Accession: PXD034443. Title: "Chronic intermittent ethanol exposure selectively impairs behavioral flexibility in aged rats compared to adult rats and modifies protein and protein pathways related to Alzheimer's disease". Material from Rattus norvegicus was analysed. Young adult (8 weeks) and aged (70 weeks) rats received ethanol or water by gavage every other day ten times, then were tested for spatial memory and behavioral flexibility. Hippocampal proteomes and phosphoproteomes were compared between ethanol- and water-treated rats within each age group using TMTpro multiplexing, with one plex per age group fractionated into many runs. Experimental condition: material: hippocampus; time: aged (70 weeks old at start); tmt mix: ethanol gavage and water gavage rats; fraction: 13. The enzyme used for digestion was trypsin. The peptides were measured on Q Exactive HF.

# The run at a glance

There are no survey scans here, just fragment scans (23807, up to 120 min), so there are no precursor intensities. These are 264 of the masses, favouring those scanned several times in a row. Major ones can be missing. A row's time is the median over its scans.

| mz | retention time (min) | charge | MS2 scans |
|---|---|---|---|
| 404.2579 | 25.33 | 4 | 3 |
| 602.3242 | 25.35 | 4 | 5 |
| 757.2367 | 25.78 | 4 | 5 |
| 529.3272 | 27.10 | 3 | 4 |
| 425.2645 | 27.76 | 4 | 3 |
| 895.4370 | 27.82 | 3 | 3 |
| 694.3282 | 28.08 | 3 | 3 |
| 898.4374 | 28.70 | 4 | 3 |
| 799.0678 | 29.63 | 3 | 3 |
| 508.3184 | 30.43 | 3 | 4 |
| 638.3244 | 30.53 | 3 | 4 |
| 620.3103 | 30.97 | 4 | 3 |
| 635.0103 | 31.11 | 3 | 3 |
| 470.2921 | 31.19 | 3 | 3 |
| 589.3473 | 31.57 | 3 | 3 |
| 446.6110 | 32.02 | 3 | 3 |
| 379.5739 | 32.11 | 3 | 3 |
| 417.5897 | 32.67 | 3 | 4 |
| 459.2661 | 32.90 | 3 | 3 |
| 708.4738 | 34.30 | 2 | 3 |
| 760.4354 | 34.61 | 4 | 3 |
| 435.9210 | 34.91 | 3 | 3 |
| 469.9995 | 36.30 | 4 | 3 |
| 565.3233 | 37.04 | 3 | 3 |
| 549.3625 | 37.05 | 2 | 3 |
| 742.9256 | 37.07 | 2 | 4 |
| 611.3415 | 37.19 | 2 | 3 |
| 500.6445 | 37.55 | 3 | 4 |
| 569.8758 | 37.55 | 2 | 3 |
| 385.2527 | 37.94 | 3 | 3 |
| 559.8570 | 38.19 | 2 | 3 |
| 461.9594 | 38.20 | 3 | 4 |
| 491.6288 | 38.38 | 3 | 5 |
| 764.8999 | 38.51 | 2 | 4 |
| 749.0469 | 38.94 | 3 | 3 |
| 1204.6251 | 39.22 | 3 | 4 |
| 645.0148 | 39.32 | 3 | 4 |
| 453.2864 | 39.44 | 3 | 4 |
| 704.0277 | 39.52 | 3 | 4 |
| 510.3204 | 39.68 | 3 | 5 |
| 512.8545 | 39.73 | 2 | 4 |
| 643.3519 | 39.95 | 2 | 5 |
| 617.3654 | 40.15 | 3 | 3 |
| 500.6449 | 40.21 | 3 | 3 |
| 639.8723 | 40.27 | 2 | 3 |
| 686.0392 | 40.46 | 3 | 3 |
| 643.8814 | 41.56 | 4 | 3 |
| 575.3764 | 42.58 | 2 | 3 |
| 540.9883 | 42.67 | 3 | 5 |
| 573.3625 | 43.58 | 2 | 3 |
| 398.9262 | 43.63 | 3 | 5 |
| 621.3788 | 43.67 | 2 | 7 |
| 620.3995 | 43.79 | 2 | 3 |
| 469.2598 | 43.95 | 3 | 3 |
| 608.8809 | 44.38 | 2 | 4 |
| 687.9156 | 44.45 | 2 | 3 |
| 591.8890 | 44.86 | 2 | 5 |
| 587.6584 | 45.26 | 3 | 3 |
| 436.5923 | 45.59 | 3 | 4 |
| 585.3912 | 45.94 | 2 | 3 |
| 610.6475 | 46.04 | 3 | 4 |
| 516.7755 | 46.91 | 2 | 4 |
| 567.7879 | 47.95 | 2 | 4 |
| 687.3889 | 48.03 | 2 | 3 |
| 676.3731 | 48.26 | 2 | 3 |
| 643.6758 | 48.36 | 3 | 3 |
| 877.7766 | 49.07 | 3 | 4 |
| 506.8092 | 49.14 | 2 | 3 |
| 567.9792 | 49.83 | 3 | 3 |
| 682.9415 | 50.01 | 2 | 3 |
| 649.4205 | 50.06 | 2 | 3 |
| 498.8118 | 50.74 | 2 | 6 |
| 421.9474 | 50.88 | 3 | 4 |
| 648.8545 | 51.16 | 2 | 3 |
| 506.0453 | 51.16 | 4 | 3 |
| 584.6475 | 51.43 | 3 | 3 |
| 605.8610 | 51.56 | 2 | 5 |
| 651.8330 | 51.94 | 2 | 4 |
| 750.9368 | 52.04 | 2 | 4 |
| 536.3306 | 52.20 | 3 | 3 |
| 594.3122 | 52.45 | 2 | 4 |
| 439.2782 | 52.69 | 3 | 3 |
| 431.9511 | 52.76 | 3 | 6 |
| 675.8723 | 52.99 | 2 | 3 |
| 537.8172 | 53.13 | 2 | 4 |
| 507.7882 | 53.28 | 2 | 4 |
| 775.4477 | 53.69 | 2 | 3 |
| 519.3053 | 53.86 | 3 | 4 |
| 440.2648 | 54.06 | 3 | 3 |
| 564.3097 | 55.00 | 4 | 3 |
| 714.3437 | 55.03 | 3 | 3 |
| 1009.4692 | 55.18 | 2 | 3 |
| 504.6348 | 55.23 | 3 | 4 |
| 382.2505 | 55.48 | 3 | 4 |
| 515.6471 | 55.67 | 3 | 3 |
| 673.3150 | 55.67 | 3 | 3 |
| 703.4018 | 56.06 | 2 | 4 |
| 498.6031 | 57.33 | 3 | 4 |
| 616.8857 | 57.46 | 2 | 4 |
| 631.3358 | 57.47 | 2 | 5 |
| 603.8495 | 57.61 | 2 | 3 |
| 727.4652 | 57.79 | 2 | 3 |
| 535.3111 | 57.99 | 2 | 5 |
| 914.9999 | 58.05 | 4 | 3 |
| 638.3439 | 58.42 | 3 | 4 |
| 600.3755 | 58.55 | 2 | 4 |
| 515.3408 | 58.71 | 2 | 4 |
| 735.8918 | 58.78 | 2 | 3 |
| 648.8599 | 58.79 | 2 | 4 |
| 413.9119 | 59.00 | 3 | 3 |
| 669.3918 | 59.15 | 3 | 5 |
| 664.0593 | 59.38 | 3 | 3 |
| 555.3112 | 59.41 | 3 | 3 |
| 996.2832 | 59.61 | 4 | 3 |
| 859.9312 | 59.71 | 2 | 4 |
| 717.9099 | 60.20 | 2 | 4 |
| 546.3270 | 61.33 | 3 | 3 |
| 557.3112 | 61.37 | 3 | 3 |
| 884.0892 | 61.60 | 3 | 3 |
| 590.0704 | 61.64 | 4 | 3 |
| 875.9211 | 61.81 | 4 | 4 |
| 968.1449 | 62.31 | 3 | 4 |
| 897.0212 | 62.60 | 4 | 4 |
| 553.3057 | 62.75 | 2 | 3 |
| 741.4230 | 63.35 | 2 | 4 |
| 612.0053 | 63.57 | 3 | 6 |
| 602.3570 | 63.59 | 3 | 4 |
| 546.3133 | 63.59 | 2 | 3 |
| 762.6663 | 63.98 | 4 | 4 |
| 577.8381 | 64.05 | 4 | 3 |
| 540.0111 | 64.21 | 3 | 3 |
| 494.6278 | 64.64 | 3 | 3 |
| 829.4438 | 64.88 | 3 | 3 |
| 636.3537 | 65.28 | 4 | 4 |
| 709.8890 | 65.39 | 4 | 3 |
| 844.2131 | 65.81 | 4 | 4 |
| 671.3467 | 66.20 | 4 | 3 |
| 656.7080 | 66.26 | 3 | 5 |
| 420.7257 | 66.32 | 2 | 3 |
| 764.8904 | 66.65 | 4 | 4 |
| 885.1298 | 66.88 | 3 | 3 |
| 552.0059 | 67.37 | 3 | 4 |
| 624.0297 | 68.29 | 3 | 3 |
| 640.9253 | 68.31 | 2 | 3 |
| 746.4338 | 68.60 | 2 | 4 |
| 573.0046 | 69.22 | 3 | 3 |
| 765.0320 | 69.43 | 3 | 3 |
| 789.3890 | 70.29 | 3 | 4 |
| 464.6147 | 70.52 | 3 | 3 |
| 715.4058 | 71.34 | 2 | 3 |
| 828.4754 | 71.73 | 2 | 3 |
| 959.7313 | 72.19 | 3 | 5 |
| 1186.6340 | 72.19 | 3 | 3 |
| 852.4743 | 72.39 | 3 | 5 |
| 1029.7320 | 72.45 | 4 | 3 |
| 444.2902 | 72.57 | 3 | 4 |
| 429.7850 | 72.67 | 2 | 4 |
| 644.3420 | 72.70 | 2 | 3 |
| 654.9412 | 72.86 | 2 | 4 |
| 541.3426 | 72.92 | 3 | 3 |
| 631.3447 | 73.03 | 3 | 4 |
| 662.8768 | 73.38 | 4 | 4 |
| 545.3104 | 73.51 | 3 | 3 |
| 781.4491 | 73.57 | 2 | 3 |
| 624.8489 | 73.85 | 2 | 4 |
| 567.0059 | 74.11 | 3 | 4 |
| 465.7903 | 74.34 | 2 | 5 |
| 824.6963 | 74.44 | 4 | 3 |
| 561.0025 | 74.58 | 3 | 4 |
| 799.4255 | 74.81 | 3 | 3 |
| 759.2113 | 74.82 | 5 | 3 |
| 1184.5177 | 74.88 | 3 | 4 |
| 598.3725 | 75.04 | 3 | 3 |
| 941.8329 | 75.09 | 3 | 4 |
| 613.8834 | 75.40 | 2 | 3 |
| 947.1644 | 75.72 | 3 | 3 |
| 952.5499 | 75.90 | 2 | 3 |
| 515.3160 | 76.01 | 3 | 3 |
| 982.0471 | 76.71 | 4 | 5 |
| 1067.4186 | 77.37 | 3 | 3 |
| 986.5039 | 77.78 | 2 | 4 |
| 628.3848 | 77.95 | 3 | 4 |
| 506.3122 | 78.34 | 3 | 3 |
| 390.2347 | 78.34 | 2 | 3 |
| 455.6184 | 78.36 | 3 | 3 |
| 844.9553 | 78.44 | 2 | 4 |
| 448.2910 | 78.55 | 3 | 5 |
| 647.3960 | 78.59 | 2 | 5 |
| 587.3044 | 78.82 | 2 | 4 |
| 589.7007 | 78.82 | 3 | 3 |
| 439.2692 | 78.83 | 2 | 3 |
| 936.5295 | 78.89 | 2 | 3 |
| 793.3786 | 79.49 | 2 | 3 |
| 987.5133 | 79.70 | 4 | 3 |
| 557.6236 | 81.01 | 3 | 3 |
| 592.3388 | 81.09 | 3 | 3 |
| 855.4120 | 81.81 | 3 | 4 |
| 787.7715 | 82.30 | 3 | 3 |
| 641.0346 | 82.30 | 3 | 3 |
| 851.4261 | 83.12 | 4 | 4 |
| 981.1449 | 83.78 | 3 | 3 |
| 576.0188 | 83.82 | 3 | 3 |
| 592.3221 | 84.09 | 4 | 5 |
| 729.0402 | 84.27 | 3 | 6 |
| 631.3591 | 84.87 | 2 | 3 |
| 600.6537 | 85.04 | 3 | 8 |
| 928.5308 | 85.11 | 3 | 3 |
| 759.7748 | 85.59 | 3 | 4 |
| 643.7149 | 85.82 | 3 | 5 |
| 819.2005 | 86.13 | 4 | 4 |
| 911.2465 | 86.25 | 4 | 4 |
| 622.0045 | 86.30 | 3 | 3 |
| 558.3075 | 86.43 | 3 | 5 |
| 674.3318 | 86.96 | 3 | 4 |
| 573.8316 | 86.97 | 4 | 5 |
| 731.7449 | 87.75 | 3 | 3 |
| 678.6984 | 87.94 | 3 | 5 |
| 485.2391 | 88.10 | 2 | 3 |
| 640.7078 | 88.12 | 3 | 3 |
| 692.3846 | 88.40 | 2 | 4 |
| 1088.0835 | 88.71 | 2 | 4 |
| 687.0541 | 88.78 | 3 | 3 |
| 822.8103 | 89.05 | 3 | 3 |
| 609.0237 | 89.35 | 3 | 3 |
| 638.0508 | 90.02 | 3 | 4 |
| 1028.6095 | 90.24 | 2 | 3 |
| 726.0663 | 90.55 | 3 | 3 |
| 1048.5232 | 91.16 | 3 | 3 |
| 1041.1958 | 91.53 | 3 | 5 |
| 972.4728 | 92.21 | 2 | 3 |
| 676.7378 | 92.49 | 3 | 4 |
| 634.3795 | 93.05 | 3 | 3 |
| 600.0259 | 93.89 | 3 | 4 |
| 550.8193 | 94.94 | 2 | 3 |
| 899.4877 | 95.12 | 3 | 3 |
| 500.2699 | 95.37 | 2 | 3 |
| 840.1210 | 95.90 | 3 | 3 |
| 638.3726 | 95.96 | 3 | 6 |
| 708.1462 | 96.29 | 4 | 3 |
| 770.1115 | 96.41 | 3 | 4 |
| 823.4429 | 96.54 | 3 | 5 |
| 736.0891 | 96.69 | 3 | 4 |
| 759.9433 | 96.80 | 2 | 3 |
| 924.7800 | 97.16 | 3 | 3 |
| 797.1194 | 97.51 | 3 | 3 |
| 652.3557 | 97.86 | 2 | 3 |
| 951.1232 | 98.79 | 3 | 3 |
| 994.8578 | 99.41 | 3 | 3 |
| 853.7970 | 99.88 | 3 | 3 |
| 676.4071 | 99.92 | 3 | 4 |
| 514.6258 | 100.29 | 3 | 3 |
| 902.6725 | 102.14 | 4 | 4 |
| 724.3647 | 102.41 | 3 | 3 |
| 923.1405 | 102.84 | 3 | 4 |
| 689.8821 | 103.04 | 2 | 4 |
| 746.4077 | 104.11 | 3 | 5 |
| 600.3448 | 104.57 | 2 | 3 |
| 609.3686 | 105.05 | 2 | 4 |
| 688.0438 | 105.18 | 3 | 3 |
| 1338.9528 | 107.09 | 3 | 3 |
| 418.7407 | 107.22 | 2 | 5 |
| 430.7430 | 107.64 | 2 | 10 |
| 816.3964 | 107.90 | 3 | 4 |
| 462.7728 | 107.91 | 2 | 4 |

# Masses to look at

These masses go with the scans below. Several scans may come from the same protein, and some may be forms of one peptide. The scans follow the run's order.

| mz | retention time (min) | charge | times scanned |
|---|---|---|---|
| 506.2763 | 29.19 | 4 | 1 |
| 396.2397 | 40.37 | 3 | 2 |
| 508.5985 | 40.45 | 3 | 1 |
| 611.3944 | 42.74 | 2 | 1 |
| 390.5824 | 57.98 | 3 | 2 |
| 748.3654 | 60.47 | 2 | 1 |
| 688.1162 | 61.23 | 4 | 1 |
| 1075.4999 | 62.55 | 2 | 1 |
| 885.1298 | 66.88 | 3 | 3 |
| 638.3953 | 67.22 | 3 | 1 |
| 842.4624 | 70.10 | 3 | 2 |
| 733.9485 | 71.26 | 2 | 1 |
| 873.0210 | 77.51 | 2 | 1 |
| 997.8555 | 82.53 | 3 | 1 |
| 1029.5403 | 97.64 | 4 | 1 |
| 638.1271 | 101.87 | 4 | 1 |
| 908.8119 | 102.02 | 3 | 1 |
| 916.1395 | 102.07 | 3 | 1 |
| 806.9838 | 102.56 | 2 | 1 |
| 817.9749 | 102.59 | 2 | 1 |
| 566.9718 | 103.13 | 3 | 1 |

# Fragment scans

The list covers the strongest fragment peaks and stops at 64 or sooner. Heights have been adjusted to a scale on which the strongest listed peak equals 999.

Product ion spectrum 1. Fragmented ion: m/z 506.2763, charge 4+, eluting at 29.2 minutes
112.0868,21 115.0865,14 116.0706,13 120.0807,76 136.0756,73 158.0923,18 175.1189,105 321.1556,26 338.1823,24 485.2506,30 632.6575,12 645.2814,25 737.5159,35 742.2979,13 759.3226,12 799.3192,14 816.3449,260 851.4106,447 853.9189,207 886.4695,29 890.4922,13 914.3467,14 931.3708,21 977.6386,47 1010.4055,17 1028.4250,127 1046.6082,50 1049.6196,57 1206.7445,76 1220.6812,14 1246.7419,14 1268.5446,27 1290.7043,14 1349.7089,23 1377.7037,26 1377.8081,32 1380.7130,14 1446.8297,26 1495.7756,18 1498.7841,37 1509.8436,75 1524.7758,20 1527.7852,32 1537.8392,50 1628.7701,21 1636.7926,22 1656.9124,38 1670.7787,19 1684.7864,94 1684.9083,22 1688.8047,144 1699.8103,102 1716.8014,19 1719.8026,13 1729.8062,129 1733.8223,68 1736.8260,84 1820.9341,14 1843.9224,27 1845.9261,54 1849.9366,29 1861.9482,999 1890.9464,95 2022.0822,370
Assignment: (tmtpro)-K(tmtpro)TRPDGNC(cam)FYR (confidence 0.99)
Matched peaks:
imm(R-NH3)	112.0868
imm(F)	120.0807
imm(Y)	136.0756
y1-NH3	158.0923
y1	175.1189
y2-NH3	321.1556
y2	338.1823
y3	485.2506
y4	645.2814
b1	737.5159
y5-NH3	742.2979
y5	759.3226
y6-NH3	799.3192
y6	816.3449
y7-NH3	914.3467
y7	931.3708
b3-NH3	977.6386
y8-H2O	1010.4055
y8	1028.4250
b5	1206.7445
b6-NH3	1246.7419
y10-NH3	1268.5446
b7	1377.8081
a8	1509.8436
b8	1537.8392
a9	1656.9124
b9	1684.9083
precursor	2022.0822

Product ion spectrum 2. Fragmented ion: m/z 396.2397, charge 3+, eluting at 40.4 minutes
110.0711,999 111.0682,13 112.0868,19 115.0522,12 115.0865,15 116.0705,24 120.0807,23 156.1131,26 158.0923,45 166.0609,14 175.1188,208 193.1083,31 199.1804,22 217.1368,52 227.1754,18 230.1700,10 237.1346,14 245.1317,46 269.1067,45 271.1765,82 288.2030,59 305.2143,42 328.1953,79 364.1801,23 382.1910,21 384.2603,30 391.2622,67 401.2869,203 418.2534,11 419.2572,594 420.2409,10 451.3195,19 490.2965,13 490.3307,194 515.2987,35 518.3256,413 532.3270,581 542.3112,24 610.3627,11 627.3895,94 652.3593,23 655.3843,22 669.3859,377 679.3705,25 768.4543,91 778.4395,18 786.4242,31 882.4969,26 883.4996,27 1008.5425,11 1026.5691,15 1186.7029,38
Assignment: (tmtpro)-NVHMLLR (confidence 0.99)
Matched peaks:
imm(H)	110.0711
imm(R-NH3)	112.0868
y1-NH3	158.0923
y1	175.1188
internal LL-CO	199.1804
internal ML-CO	217.1368
internal LL	227.1754
internal VH	237.1346
internal ML	245.1317
internal HM	269.1067
y2-NH3	271.1765
y2	288.2030
whole tag	305.2143
b3++	328.1953
internal HML	382.1910
y3-NH3	384.2603
a1	391.2622
y3	401.2869
b1	419.2572
a2	490.3307
y4-NH3	515.2987
b2	518.3256
y4	532.3270
a3	627.3895
y5-NH3	652.3593
b3	655.3843
y5	669.3859
y6	768.4543
b4	786.4242
precursor	1186.7029

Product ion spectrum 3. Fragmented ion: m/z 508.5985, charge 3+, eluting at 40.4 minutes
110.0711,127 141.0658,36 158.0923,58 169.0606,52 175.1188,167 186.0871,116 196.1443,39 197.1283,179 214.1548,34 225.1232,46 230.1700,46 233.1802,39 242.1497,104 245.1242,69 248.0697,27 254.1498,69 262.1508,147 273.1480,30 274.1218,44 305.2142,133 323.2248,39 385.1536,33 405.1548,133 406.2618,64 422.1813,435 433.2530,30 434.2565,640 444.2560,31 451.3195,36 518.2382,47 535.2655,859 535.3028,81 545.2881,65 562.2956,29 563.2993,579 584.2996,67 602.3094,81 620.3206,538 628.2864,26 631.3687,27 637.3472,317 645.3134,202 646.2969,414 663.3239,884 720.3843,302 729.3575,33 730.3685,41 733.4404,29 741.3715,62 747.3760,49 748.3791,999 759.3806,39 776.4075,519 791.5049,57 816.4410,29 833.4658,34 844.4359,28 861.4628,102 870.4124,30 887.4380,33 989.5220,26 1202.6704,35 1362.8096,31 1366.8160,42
Assignment: (tmtpro)-EEGQLQLC(cam)SR (confidence 0.99)
Matched peaks:
y1-NH3	158.0923
y1	175.1188
internal GQ	186.0871
internal QL-CO	214.1548
internal QL	242.1497
y2-NH3	245.1242
internal C(cam)S	248.0697
y2	262.1508
internal LC(cam)	274.1218
whole tag	305.2142
y3-NH3	405.1548
a1	406.2618
y3	422.1813
b1	434.2565
y4-NH3	518.2382
y4	535.2655
a2	535.3028
b2-H2O	545.2881
b2	563.2993
b3-H2O	602.3094
b3	620.3206
y5-H2O	645.3134
y5-NH3	646.2969
y5	663.3239
a4	720.3843
b4-H2O	730.3685
b4	748.3791
y6-NH3	759.3806
y6	776.4075
a5	833.4658
b5-NH3	844.4359
b5	861.4628
y7-NH3	887.4380
b6	989.5220

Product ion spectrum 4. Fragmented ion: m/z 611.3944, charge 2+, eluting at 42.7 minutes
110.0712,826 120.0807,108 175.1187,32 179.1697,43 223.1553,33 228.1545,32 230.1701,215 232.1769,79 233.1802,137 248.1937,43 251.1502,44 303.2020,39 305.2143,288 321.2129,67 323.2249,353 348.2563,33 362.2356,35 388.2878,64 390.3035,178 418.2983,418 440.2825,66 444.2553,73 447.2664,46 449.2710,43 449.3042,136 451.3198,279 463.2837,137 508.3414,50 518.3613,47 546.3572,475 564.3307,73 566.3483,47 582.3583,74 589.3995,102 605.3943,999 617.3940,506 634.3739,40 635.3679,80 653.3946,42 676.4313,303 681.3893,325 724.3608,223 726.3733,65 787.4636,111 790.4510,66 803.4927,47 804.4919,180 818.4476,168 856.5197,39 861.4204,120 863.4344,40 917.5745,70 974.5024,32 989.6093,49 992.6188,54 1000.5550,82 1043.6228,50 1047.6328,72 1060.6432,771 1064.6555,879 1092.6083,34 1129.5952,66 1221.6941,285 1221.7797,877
Assignment: (tmtpro)-LAGAPGK(tmtpro) (confidence 0.25)
Matched peaks:
whole tag	305.2143
a1	390.3035
b1	418.2983
y1	451.3198
y2	508.3414
a3	518.3613
b3	546.3572
a4	589.3995
y3	605.3943
b4	617.3940
y4	676.4313
y6-NH3	787.4636
y6	804.4919
precursor	1221.7797

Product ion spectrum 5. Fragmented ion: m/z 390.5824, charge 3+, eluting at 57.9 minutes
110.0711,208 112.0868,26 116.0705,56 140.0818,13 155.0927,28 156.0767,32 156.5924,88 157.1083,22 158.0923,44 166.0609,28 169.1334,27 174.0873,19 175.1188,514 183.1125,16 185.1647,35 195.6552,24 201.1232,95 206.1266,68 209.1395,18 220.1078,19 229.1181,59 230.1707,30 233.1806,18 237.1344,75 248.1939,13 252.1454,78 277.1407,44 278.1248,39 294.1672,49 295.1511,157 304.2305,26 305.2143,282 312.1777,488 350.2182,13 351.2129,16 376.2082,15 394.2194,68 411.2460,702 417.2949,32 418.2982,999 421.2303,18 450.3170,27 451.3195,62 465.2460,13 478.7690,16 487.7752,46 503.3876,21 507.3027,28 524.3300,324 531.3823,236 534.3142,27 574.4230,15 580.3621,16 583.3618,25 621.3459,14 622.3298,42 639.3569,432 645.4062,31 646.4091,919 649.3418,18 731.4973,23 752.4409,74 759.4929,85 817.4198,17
Assignment: (tmtpro)-LLDIVHR (confidence 0.99)
Matched peaks:
imm(H)	110.0711
imm(R-NH3)	112.0868
y2++	156.5924
y1-H2O	157.1083
y1-NH3	158.0923
y1	175.1188
internal LD-CO	201.1232
y3++	206.1266
internal VH-CO	209.1395
internal LD	229.1181
internal VH	237.1344
y2-H2O	294.1672
y2-NH3	295.1511
whole tag	305.2143
y2	312.1777
internal IVH	350.2182
y3-NH3	394.2194
y3	411.2460
b1	418.2982
internal DIVH	465.2460
a2	503.3876
y4-NH3	507.3027
y4	524.3300
b2	531.3823
y5-H2O	621.3459
y5-NH3	622.3298
y5	639.3569
b3	646.4091
a4	731.4973
y6	752.4409
b4	759.4929

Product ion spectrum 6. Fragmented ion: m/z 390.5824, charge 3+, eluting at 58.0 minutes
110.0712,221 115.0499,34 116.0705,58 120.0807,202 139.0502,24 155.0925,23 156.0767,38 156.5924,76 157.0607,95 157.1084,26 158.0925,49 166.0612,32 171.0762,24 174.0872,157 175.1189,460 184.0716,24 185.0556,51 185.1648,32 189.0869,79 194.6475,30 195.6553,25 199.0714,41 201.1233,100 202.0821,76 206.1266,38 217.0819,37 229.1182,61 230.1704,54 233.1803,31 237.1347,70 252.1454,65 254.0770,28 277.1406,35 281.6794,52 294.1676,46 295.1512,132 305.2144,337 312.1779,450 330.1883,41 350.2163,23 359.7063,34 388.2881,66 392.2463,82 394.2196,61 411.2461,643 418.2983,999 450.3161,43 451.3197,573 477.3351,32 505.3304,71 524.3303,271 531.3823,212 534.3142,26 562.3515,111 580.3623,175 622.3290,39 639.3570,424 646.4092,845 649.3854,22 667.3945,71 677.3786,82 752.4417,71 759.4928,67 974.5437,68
The same precursor as scan 5 and at about the same time. Shared peaks include scan 5's y1, y2, y2++, y3, y3++, y4, y5 and y6.
Assignment: (tmtpro)-LLDIVHR (confidence 0.99)
Matched peaks:
imm(H)	110.0712
y2++	156.5924
y1-H2O	157.1084
y1-NH3	158.0925
y1	175.1189
internal LD-CO	201.1233
y3++	206.1266
internal LD	229.1182
internal VH	237.1347
y2-H2O	294.1676
y2-NH3	295.1512
whole tag	305.2144
y2	312.1779
internal IVH	350.2163
y3-NH3	394.2196
y3	411.2461
b1	418.2983
y4	524.3303
b2	531.3823
y5-NH3	622.3290
y5	639.3570
b3	646.4092
y6	752.4417
b4	759.4928

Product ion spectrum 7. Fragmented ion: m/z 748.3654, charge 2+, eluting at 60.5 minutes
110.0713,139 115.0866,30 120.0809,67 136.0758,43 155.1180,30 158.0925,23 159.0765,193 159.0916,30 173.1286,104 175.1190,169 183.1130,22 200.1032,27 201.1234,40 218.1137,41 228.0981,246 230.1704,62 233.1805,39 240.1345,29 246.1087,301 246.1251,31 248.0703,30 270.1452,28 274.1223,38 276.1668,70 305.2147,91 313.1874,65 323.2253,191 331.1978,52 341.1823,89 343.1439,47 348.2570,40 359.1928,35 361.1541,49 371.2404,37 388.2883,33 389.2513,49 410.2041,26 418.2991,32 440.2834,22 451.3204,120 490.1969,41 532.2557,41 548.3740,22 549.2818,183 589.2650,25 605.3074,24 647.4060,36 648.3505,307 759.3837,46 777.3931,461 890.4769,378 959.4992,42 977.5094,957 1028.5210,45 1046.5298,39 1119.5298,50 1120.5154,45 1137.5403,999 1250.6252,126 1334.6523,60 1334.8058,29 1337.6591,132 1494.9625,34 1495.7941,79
Assignment: TGSLC(cam)SLEVC(cam)ITR (confidence 0.99)
Matched peaks:
y1-NH3	158.0925
b2	159.0765
internal SL-CO	173.1286
y1	175.1190
internal SL-H2O	183.1130
internal SL	201.1234
a3	218.1137
b3-H2O	228.0981
b3	246.1087
internal LC(cam)-CO	246.1251
internal C(cam)S	248.0703
internal LC(cam)	274.1223
y2	276.1668
a4	331.1978
b4-H2O	341.1823
internal SLC(cam)-H2O	343.1439
b4	359.1928
internal SLC(cam)	361.1541
y3-H2O	371.2404
y3	389.2513
internal C(cam)SLE	490.1969
y4-NH3	532.2557
y4	549.2818
y5	648.3505
y6-H2O	759.3837
y6	777.3931
y7	890.4769
y8-H2O	959.4992
y8	977.5094
y9-H2O	1119.5298
y9-NH3	1120.5154
y9	1137.5403
y10	1250.6252
y11	1337.6591

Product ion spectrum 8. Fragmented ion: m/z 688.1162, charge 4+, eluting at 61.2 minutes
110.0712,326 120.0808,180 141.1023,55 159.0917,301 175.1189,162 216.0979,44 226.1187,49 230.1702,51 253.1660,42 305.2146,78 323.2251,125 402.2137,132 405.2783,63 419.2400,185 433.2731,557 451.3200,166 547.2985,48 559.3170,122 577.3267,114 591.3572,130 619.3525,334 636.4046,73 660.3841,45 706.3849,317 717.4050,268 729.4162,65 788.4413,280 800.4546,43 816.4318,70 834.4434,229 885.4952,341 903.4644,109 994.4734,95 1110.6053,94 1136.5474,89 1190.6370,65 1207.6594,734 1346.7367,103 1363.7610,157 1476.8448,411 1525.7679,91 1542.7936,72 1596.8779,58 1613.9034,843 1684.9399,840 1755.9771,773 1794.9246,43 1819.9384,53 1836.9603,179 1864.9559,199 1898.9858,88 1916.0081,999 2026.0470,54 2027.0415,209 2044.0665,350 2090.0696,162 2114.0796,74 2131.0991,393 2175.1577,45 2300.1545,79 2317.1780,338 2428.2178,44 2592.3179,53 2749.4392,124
Assignment: (tmtpro)-QWSQC(cam)AAHLRPPGAPAGLQPFR (confidence 0.99)
Matched peaks:
imm(H)	110.0712
imm(F)	120.0808
imm(W)	159.0917
y1	175.1189
internal SQ	216.0979
internal QP	226.1187
whole tag	305.2146
y3-NH3	402.2137
a1	405.2783
y3	419.2400
b1	433.2731
y4	547.2985
a2	591.3572
b2	619.3525
y5	660.3841
b3	706.3849
y6	717.4050
y7	788.4413
b4-H2O	816.4318
b4	834.4434
y8	885.4952
b5	994.4734
y11	1110.6053
b7	1136.5474
y12-NH3	1190.6370
y12	1207.6594
y13-NH3	1346.7367
y13	1363.7610
y14	1476.8448
b10-NH3	1525.7679
b10	1542.7936
y15-NH3	1596.8779
y15	1613.9034
y16	1684.9399
y17	1755.9771
a14	1836.9603
b14	1864.9559
y18-NH3	1898.9858
y18	1916.0081
y19-NH3	2027.0415
y19	2044.0665
b17	2090.0696
y20-NH3	2114.0796
y20	2131.0991
y21-NH3	2300.1545
y21	2317.1780
precursor	2749.4392

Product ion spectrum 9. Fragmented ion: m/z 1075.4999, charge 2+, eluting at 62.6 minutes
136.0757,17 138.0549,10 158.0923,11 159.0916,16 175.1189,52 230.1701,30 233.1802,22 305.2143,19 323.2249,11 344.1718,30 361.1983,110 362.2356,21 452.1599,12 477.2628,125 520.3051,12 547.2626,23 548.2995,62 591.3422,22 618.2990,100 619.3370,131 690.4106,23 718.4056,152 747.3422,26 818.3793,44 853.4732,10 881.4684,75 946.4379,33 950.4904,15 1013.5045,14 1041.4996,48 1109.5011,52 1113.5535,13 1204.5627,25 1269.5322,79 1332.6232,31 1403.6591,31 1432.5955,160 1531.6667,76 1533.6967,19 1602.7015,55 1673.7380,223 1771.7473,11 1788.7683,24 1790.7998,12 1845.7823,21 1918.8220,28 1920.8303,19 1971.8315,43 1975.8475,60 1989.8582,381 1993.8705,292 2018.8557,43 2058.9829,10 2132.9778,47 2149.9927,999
Assignment: (tmtpro)-GDAAVYC(cam)YQAEAGEWR (confidence 0.99)
Matched peaks:
imm(Y)	136.0757
y1-NH3	158.0923
imm(W)	159.0916
y1	175.1189
whole tag	305.2143
y2-NH3	344.1718
y2	361.1983
b1	362.2356
internal C(cam)YQ	452.1599
b2	477.2628
a3	520.3051
y4	547.2626
b3	548.2995
a4	591.3422
y5	618.2990
b4	619.3370
a5	690.4106
b5	718.4056
y6	747.3422
y7	818.3793
a6	853.4732
b6	881.4684
y8	946.4379
a7	1013.5045
b7	1041.4996
y9	1109.5011
b8	1204.5627
y10	1269.5322
b9	1332.6232
b10	1403.6591
y11	1432.5955
y12	1531.6667
y13	1602.7015
y14	1673.7380
y15-NH3	1771.7473
y15	1788.7683
precursor	2149.9927

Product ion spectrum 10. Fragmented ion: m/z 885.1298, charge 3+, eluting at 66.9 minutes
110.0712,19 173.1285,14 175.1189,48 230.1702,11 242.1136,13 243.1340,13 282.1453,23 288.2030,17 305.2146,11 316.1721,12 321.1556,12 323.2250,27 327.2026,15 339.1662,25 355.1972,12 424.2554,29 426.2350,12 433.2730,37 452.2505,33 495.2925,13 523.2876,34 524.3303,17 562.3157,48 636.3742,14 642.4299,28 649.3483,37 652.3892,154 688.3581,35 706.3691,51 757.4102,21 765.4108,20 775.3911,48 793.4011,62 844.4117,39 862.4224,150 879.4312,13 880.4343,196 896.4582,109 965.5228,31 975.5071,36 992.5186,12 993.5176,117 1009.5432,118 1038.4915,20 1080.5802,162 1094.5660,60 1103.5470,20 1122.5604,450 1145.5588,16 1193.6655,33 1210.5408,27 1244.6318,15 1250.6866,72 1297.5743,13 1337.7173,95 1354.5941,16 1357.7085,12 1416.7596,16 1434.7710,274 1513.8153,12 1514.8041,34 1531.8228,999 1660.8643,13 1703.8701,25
Assignment: (tmtpro)-QESGSSLEPPSGLALEDGAHVLR (confidence 0.99)
Matched peaks:
imm(H)	110.0712
y1	175.1189
internal PSG	242.1136
internal LE	243.1340
internal PPS	282.1453
y2	288.2030
whole tag	305.2146
internal PPSG	339.1662
internal PSGL	355.1972
internal PSGLA	426.2350
b1	433.2730
internal PPSGL	452.2505
internal PPSGLA	523.2876
y4	524.3303
b2	562.3157
b3	649.3483
y6	652.3892
b4-H2O	688.3581
b4	706.3691
y15-H2O++	757.4102
a5	765.4108
b5-H2O	775.3911
b5	793.4011
b6-H2O	862.4224
y8-NH3	879.4312
b6	880.4343
y8	896.4582
a7	965.5228
b7-H2O	975.5071
y9-NH3	992.5186
b7	993.5176
y9	1009.5432
y10	1080.5802
a8	1094.5660
b8	1122.5604
y11	1193.6655
y12	1250.6866
y13	1337.7173
y14-H2O	1416.7596
y14	1434.7710
y15-H2O	1513.8153
y15-NH3	1514.8041
y15	1531.8228
y16	1660.8643

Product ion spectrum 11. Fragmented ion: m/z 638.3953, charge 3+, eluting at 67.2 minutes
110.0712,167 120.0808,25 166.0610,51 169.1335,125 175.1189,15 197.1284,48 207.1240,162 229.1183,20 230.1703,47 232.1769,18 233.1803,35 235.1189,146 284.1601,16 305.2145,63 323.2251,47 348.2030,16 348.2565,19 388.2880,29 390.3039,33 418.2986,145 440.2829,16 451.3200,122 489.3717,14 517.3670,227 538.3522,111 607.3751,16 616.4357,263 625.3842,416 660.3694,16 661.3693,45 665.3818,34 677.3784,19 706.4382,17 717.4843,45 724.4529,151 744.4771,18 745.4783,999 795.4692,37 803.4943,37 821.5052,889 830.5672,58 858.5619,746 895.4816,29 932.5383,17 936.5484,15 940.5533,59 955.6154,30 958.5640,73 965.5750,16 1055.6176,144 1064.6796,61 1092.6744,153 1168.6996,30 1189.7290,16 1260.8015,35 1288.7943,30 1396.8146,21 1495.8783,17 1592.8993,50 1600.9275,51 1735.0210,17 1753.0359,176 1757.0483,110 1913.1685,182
Assignment: (tmtpro)-LVVELPHPVSSK(tmtpro) (confidence 0.99)
Matched peaks:
imm(H)	110.0712
internal PV-CO	169.1335
internal PV	197.1284
internal PH-CO	207.1240
internal VE	229.1183
internal PH	235.1189
internal PVS	284.1601
whole tag	305.2145
internal LPH	348.2030
a1	390.3039
b1	418.2986
y1	451.3200
a2	489.3717
b2	517.3670
y2	538.3522
y3-H2O	607.3751
b3	616.4357
y3	625.3842
y4-H2O	706.4382
a4	717.4843
y4	724.4529
b4	745.4783
y5-H2O	803.4943
y5	821.5052
a5	830.5672
b5	858.5619
y6-H2O	940.5533
b6	955.6154
y6	958.5640
y7	1055.6176
a7	1064.6796
b7	1092.6744
y8	1168.6996
b8	1189.7290
a9	1260.8015
b9	1288.7943
y10	1396.8146
y11	1495.8783
precursor	1913.1685

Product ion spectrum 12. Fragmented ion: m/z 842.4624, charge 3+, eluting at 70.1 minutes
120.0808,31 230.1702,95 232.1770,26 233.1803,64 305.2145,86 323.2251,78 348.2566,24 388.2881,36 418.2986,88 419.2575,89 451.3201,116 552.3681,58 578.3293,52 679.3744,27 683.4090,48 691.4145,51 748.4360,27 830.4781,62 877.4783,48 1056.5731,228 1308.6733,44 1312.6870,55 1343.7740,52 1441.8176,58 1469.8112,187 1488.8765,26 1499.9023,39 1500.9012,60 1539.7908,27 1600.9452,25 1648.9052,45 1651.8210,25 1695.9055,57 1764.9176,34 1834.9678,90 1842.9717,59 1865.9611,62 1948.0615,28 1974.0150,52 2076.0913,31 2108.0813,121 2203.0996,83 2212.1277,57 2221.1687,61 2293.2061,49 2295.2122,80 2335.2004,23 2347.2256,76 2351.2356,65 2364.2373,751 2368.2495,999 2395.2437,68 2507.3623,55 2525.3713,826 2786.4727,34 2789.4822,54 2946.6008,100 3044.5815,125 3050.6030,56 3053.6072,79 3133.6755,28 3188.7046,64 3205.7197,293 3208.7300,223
Assignment: (tmtpro)-LC(cam)IGEC(cam)K(tmtpro)PEFMTK(tmtpro) (confidence 0.99)
Matched peaks:
imm(F)	120.0808
whole tag	305.2145
b1	418.2986
y1	451.3201
y2	552.3681
b2	578.3293
y3	683.4090
b3	691.4145
b4	748.4360
y4	830.4781
b5	877.4783
y6	1056.5731
a7	1441.8176
b7	1469.8112
y7	1488.8765
y8	1648.9052
b9	1695.9055
y10	1834.9678
b10	1842.9717
y11	1948.0615
b11	1974.0150
y12	2108.0813
precursor	2525.3713

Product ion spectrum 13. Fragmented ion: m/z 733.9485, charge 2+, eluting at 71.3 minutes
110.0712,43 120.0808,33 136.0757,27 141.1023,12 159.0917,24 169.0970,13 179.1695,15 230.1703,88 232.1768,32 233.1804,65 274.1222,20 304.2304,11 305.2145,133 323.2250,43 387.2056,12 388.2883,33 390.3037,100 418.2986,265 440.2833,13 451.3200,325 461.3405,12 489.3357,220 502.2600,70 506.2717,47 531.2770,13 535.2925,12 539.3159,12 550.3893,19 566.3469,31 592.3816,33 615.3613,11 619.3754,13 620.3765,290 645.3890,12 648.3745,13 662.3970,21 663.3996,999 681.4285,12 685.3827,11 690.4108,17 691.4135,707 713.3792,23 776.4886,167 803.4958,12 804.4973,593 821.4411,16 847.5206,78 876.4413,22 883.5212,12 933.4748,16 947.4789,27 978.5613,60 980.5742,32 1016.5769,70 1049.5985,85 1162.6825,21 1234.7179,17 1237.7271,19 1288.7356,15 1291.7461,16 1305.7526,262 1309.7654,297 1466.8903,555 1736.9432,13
Assignment: (tmtpro)-LAMAIPDK(tmtpro) (confidence 0.99)
Matched peaks:
internal AMA	274.1222
whole tag	305.2145
internal AMAI	387.2056
a1	390.3037
b1	418.2986
y1	451.3200
a2	461.3405
b2	489.3357
y2	566.3469
a3	592.3816
b3	620.3765
y3-H2O	645.3890
y3	663.3996
b4	691.4135
y4	776.4886
b5	804.4973
y5	847.5206
y6	978.5613
b7	1016.5769
y7	1049.5985
precursor	1466.8903
Looks chimeric with: (tmtpro)-SASYYAWSPPATYK(tmtpro) (3+), giving b4 713.3792, b5 876.4413, y5 883.5212, b6 947.4789, y6 980.5742

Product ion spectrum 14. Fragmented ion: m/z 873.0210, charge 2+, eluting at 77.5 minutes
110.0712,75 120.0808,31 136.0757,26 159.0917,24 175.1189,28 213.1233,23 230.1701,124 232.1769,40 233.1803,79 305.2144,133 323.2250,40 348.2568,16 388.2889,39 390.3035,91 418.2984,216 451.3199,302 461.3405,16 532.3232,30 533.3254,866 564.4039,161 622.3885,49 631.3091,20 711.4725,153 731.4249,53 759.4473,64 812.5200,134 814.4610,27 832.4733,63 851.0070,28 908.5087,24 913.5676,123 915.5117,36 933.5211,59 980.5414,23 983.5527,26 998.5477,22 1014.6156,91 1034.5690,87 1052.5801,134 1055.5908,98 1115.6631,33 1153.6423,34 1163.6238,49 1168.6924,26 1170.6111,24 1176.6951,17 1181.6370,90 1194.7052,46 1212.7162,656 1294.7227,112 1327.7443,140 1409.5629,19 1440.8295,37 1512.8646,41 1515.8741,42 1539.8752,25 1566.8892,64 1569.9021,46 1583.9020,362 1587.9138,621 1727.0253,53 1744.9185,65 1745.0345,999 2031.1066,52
Assignment: (tmtpro)-LDPTTTTFLK(tmtpro) (confidence 0.99)
Matched peaks:
imm(F)	120.0808
whole tag	305.2144
a1	390.3035
b1	418.2984
y1	451.3199
b2	533.3254
y2	564.4039
y3	711.4725
b4	731.4249
y4	812.5200
b5-H2O	814.4610
b5	832.4733
y5	913.5676
b6-H2O	915.5117
b6	933.5211
y6	1014.6156
b7	1034.5690
y7	1115.6631
a8	1153.6423
b8-H2O	1163.6238
b8	1181.6370
y8-H2O	1194.7052
y8	1212.7162
b9	1294.7227
y9	1327.7443
precursor	1745.0345

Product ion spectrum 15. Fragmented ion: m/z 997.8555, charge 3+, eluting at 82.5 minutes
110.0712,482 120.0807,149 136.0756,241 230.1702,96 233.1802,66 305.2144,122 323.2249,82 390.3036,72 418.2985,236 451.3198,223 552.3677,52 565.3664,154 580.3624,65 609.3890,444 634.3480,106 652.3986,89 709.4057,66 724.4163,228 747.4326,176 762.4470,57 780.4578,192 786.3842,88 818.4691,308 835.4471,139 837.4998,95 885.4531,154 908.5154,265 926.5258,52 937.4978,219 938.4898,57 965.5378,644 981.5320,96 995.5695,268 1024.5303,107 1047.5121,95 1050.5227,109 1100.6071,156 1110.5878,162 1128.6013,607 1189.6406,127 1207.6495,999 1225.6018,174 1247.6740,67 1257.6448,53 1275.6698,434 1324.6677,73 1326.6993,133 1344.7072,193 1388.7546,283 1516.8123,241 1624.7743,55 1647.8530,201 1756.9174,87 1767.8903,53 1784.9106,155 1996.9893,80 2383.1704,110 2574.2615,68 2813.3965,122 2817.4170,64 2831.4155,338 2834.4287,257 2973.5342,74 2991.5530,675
Assignment: (tmtpro)-LFSQQGYFLQMHPDGTIDGTK(tmtpro) (confidence 0.99)
Matched peaks:
imm(H)	110.0712
imm(F)	120.0807
imm(Y)	136.0756
whole tag	305.2144
a1	390.3036
b1	418.2985
y1	451.3198
y2	552.3677
b2	565.3664
y3	609.3890
b3	652.3986
y4	724.4163
b4-H2O	762.4470
b4	780.4578
y5	837.4998
b5	908.5154
b6	965.5378
y7	995.5695
a7	1100.6071
y8	1110.5878
b7	1128.6013
y9-H2O	1189.6406
y9	1207.6495
a8	1247.6740
b8	1275.6698
y10-H2O	1326.6993
y10	1344.7072
b9	1388.7546
b10	1516.8123
b11	1647.8530
a12	1756.9174
b12-NH3	1767.8903
b12	1784.9106
b14	1996.9893
b18	2383.1704
y20	2574.2615
precursor	2991.5530
Looks chimeric with: (tmtpro)-TNNIAYEDVVGGEDWSPMEEK(tmtpro) (3+), giving y2 580.3624, b3 634.3480, y3 709.4057, b4 747.4326, b5 818.4691, y5 937.4978, b6 981.5320, y6 1024.5303, b8 1225.6018, b9 1324.6677

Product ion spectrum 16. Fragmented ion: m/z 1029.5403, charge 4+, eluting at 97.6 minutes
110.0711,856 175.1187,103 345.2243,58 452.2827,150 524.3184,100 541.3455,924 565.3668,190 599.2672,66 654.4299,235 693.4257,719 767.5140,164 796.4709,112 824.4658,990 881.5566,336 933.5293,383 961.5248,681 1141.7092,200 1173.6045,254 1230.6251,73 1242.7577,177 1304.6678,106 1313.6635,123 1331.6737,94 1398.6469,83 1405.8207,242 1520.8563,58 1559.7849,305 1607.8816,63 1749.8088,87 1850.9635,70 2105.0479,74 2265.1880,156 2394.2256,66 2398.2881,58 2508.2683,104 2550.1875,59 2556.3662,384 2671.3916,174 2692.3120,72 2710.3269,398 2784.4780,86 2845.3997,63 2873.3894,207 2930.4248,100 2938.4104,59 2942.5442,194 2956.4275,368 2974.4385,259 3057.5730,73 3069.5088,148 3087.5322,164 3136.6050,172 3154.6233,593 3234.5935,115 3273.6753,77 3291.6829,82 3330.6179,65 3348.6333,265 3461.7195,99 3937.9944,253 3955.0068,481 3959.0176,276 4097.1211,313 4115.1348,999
Assignment: (tmtpro)-FLQMHPDGTIDGTK(tmtpro)DENSDYTLFNLIPVGLR (confidence 0.99)
Matched peaks:
imm(H)	110.0711
y1	175.1187
y3	345.2243
b1	452.2827
y5-NH3	524.3184
y5	541.3455
b2	565.3668
internal PDGTID	599.2672
y6	654.4299
b3	693.4257
y7	767.5140
a4	796.4709
b4	824.4658
y8	881.5566
a5	933.5293
b5	961.5248
y10	1141.7092
b7	1173.6045
b8	1230.6251
y11	1242.7577
b9-H2O	1313.6635
b9	1331.6737
y12	1405.8207
y13	1520.8563
b11	1559.7849
y14	1607.8816
y16	1850.9635
b15	2265.1880
b16	2394.2256
y18	2398.2881
b17	2508.2683
y20	2556.3662
y21	2671.3916
b19-H2O	2692.3120
b19	2710.3269
y22	2784.4780
a20	2845.3997
b20	2873.3894
y24	2942.5442
b21-H2O	2956.4275
b21	2974.4385
y25	3057.5730
b22-H2O	3069.5088
b22	3087.5322
y26-H2O	3136.6050
y26	3154.6233
b23	3234.5935
y27-H2O	3273.6753
y27	3291.6829
b24-H2O	3330.6179
b24	3348.6333
b25	3461.7195
precursor	4115.1348

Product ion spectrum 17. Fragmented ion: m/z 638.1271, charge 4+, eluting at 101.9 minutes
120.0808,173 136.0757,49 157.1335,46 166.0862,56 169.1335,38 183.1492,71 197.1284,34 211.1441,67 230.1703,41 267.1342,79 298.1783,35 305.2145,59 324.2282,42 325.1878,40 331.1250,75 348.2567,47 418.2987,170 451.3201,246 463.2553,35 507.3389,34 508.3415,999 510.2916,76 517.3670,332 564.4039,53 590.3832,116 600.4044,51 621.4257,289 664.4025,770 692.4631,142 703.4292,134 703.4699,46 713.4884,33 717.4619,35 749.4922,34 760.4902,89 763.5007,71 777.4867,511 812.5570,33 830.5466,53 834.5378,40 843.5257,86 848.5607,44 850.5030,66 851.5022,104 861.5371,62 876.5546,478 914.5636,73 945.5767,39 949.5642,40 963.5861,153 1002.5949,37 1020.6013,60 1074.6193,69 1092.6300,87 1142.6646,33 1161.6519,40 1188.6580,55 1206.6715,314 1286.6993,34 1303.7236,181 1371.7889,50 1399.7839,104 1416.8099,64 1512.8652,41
Assignment: (tmtpro)-IVM(ox)LVSENPLLADAAALGK(tmtpro) (confidence 0.99)
Matched peaks:
internal PL-CO	183.1492
internal PL	211.1441
whole tag	305.2145
internal PLL	324.2282
internal NPL	325.1878
internal SEN	331.1250
b1	418.2987
y1	451.3201
y2	508.3415
internal PLLAD	510.2916
b2	517.3670
b3-CH4SO	600.4044
y3	621.4257
b3	664.4025
y4	692.4631
b4-CH4SO	713.4884
a4	749.4922
y5	763.5007
b4	777.4867
b5-CH4SO	812.5570
y6	834.5378
a5	848.5607
precursor+++	850.5030
b5	876.5546
b6-H2O	945.5767
y7	949.5642
b6	963.5861
y8-H2O	1002.5949
y8	1020.6013
b7-H2O	1074.6193
b7	1092.6300
b8-H2O	1188.6580
b8	1206.6715
b9-NH3	1286.6993
b9	1303.7236
b10-NH3	1399.7839
b10	1416.8099
b11-NH3	1512.8652

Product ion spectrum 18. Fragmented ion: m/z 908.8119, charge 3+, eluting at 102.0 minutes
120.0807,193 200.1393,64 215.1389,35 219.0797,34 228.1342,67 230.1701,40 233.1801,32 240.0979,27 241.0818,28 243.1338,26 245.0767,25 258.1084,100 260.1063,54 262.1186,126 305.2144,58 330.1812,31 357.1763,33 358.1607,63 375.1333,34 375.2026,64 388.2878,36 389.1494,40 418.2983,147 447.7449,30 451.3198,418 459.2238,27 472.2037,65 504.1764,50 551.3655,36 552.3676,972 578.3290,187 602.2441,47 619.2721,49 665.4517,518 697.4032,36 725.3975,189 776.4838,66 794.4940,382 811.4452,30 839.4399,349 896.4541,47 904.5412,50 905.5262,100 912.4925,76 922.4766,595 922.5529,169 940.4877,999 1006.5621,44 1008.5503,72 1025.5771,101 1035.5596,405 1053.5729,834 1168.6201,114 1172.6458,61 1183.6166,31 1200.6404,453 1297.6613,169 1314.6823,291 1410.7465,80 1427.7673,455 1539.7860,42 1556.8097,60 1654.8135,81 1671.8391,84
Assignment: (tmtpro)-LC(cam)FNTLFNLEDMQEITK(tmtpro) (confidence 0.99)
Matched peaks:
imm(F)	120.0807
internal NL-CO	200.1393
internal TL	215.1389
internal NL	228.1342
internal QE-H2O	240.0979
internal LE	243.1338
internal ED	245.0767
internal QE	258.1084
internal MQ	260.1063
internal FN	262.1186
whole tag	305.2144
internal NLE	357.1763
internal LED	358.1607
internal DMQ	375.1333
internal LFN	375.2026
internal MQE	389.1494
b1	418.2983
y1	451.3198
internal NLED	472.2037
internal EDMQ	504.1764
y2	552.3676
b2	578.3290
y3	665.4517
a3	697.4032
b3	725.3975
y4-H2O	776.4838
y4	794.4940
a4	811.4452
b4	839.4399
y5-H2O	904.5412
y5-NH3	905.5262
a5	912.4925
b5-H2O	922.4766
y5	922.5529
b5	940.4877
a6	1025.5771
b6-H2O	1035.5596
b6	1053.5729
y7	1168.6201
a7	1172.6458
b7-NH3	1183.6166
b7	1200.6404
y8	1297.6613
b8	1314.6823
y9	1410.7465
b9	1427.7673
b10-NH3	1539.7860
b10	1556.8097
b11-NH3	1654.8135
b11	1671.8391

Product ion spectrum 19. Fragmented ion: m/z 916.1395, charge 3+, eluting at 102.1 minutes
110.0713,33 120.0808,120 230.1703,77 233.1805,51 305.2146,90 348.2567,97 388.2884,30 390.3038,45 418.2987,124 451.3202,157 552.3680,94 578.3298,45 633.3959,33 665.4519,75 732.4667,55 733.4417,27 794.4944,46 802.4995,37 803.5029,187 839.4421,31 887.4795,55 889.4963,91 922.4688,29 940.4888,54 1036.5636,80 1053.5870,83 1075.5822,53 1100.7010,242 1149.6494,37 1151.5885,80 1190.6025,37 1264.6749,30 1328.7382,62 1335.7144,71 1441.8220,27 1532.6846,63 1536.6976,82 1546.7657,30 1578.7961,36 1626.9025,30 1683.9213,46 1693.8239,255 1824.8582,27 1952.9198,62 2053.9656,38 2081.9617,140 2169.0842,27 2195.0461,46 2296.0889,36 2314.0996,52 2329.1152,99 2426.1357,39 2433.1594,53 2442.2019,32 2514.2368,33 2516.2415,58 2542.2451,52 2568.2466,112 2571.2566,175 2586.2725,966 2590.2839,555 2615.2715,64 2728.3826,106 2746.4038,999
Compared with scan 18, the neutral mass is about 21.98 Da heavier. Shared peaks include scan 18's b1, b2, b4, b5, y1, y2, y3 and y4. Shifted by that mass: scan 18's b10 to 1578.7961, b11 to 1693.8239.
Assignment: (tmtpro)-LC(cam)FNTLFNLEDMQEITK(tmtpro), carrying a sodium ion in place of a proton (+21.982 Da) at an undetermined site (confidence 0.90)
Matched peaks:
imm(F)	120.0808
whole tag	305.2146
a1	390.3038
b1	418.2987
y1	451.3202
y2	552.3680
b2	578.3298
y3	665.4519
y4	794.4944
b4	839.4421
b5	940.4888
y7-NH3	1151.5885
y10	1546.7657
b10	1578.7961
b11	1693.8239
b12	1824.8582
b13	1952.9198
a14	2053.9656
b14	2081.9617
y15	2169.0842
b15	2195.0461
b16	2296.0889
y16	2329.1152
precursor	2746.4038

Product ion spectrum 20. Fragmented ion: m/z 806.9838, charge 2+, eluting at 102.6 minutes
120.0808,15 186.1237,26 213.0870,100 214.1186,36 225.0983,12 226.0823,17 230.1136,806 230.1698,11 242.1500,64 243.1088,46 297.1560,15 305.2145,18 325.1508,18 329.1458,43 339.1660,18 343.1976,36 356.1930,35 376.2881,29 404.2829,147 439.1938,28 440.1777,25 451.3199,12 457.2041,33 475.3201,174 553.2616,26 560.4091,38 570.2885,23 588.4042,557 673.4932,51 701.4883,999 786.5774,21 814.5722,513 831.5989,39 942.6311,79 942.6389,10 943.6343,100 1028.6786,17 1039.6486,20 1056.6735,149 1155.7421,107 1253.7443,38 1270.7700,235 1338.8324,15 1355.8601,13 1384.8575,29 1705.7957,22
Assignment: (tmtpro)-VALILQNVDLPN (confidence 0.99)
Matched peaks:
internal NV-CO	186.1237
y2-NH3	213.0870
internal NV	214.1186
y2	230.1136
internal LQ	242.1500
internal QN	243.1088
whole tag	305.2145
internal NVD	329.1458
y3	343.1976
internal LQN	356.1930
a1	376.2881
b1	404.2829
internal QNVD	457.2041
b2	475.3201
a3	560.4091
b3	588.4042
a4	673.4932
b4	701.4883
a5	786.5774
b5	814.5722
b6	942.6311
a7	1028.6786
b7-NH3	1039.6486
b7	1056.6735
b8	1155.7421
b9-NH3	1253.7443
b9	1270.7700

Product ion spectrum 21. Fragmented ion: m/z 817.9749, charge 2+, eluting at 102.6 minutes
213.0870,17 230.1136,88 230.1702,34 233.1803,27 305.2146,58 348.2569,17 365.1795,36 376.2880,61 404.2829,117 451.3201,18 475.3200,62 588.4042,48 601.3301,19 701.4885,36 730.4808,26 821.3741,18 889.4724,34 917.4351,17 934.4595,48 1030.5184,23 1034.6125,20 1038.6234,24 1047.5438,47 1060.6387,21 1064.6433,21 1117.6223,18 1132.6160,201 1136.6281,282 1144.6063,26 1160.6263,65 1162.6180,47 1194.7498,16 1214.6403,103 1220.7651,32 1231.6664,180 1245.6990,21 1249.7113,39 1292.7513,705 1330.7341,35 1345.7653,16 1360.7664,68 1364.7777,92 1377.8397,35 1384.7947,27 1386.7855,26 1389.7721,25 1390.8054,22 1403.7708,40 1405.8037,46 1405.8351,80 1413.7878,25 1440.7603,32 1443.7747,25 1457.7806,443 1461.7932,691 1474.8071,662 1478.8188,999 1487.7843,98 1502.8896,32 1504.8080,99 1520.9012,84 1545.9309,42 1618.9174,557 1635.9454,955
Against scan 20, the neutral mass is about 21.98 Da heavier. The peaks in common include that scan's b1, b2, b3, b4 and y2. Moved by the same mass: that scan's b9 to 1292.7513.
Assignment: (tmtpro)-VALILQNVDLPN, carrying a sodium ion in place of a proton (+21.982 Da) at an undetermined site (confidence 0.90)
Matched peaks:
y2-NH3	213.0870
y2	230.1136
whole tag	305.2146
a1	376.2880
b1	404.2829
b2	475.3200
b3	588.4042
b4	701.4885
y7	821.3741
y8-NH3	917.4351
y8	934.4595
y9-NH3	1030.5184
y9	1047.5438
y10	1160.6263
y11-NH3	1214.6403
y11	1231.6664
b9	1292.7513
a10	1377.8397
b10	1405.8351
b11	1502.8896

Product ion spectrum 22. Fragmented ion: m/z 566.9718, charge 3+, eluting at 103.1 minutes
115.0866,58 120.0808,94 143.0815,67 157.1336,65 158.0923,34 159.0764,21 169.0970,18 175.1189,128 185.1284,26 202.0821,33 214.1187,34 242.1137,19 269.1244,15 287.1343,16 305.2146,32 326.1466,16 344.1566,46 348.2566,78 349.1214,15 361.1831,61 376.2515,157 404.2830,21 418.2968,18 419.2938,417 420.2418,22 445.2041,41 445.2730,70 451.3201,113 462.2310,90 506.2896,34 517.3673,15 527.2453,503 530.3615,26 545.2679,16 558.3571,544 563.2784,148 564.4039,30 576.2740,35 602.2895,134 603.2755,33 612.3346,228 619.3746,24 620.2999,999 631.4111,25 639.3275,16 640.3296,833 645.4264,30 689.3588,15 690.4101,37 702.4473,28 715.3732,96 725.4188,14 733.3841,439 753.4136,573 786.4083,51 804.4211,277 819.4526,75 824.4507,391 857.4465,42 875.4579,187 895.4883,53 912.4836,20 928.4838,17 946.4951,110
Assignment: (tmtpro)-AC(triox)LLAAALGTTGER (confidence 0.90)
Matched peaks:
internal AA-CO	115.0866
internal AA	143.0815
internal LA-CO	157.1336
y1-NH3	158.0923
internal GT	159.0764
y1	175.1189
internal LA	185.1284
internal AAA	214.1187
y2-NH3	287.1343
whole tag	305.2146
y3-NH3	344.1566
a1	348.2566
y3	361.1831
b1	376.2515
y4-NH3	445.2041
y4	462.2310
b2	527.2453
y5-H2O	545.2679
y5	563.2784
y6-H2O	602.2895
y6-NH3	603.2755
a3	612.3346
y6	620.2999
b3	640.3296
y7-H2O	715.3732
a4	725.4188
y7	733.3841
b4	753.4136
y8-H2O	786.4083
y8	804.4211
b5	824.4507
y9-H2O	857.4465
y9	875.4579
b6	895.4883
y10-H2O	928.4838
y10	946.4951

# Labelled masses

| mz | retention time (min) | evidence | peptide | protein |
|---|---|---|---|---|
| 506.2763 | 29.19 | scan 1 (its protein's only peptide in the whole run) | (tmtpro)-K(tmtpro)TRPDGNC(cam)FYR | Otub1 (rests on one peptide) |
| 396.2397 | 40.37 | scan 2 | (tmtpro)-NVHMLLR | Trappc10 |
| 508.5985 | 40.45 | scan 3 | (tmtpro)-EEGQLQLC(cam)SR | Grin1 |
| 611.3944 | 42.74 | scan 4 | (tmtpro)-LAGAPGK(tmtpro) (only a guess) | - |
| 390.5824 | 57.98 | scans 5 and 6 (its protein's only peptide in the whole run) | (tmtpro)-LLDIVHR | Pik3c2a (rests on one peptide) |
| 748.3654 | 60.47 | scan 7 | TGSLC(cam)SLEVC(cam)ITR | Trappc10 |
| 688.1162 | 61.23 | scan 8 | (tmtpro)-QWSQC(cam)AAHLRPPGAPAGLQPFR | Kbtbd11 |
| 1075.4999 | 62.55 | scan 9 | (tmtpro)-GDAAVYC(cam)YQAEAGEWR | Kbtbd11 |
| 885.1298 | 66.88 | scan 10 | (tmtpro)-QESGSSLEPPSGLALEDGAHVLR | Trappc10 |
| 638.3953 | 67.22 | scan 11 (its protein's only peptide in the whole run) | (tmtpro)-LVVELPHPVSSK(tmtpro) | Ptgr3 (rests on one peptide) |
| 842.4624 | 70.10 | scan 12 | (tmtpro)-LC(cam)IGEC(cam)K(tmtpro)PEFMTK(tmtpro) | Plxna2 |
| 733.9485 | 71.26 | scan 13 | (tmtpro)-LAMAIPDK(tmtpro) | Gbe1 |
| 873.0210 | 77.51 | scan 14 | (tmtpro)-LDPTTTTFLK(tmtpro) | Ndrg4 |
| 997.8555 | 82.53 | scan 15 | (tmtpro)-LFSQQGYFLQMHPDGTIDGTK(tmtpro) | Fgf12 |
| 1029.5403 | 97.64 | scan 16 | (tmtpro)-FLQMHPDGTIDGTK(tmtpro)DENSDYTLFNLIPVGLR | Fgf12 |
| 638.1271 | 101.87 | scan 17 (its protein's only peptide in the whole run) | (tmtpro)-IVM(ox)LVSENPLLADAAALGK(tmtpro) | Ankmy2 (rests on one peptide) |
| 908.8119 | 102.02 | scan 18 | (tmtpro)-LC(cam)FNTLFNLEDMQEITK(tmtpro) | Ndrg4 |
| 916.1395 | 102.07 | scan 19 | (tmtpro)-LC(cam)FNTLFNLEDMQEITK(tmtpro) and a sodium ion in place of a proton (+21.982 Da), position not fixed by the fragments | Ndrg4 |
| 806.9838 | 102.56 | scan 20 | (tmtpro)-VALILQNVDLPN | Gbe1 |
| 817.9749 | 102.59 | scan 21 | (tmtpro)-VALILQNVDLPN with a sodium ion in place of a proton (+21.982 Da); the site is not settled | Gbe1 |
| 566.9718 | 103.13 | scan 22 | (tmtpro)-AC(triox)LLAAALGTTGER | Kbtbd11 |

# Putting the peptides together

- Scans 2, 7 and 10: 3 peptides of Trafficking protein particle complex subunit 10 (Trappc10, F1MAQ4). These scans cover residues 698-704, 706-728 and 1076-1088 of its 1259 residues.
- Scans 8, 9 and 22: 3 peptides of Kelch repeat and BTB domain containing 11 (Kbtbd11, D4A5J1). These scans cover residues 300-313, 329-344 and 541-562 of its 633 residues.
- Scans 13, 20 and 21: 2 peptides of 1,4-alpha-glucan branching enzyme (Gbe1, A0A0G2JTB2). These scans cover residues 435-442 and 716-727 of its 727 residues.
- Scans 14, 18 and 19: 2 peptides of Protein NDRG4 (Ndrg4, Q9Z2L9). These scans cover residues 45-61 and 250-259 of its 352 residues.
- Scans 15 and 16: 2 peptides of Fibroblast growth factor 12 (Fgf12, P61150). These scans cover residues 77-114 of its 243 residues.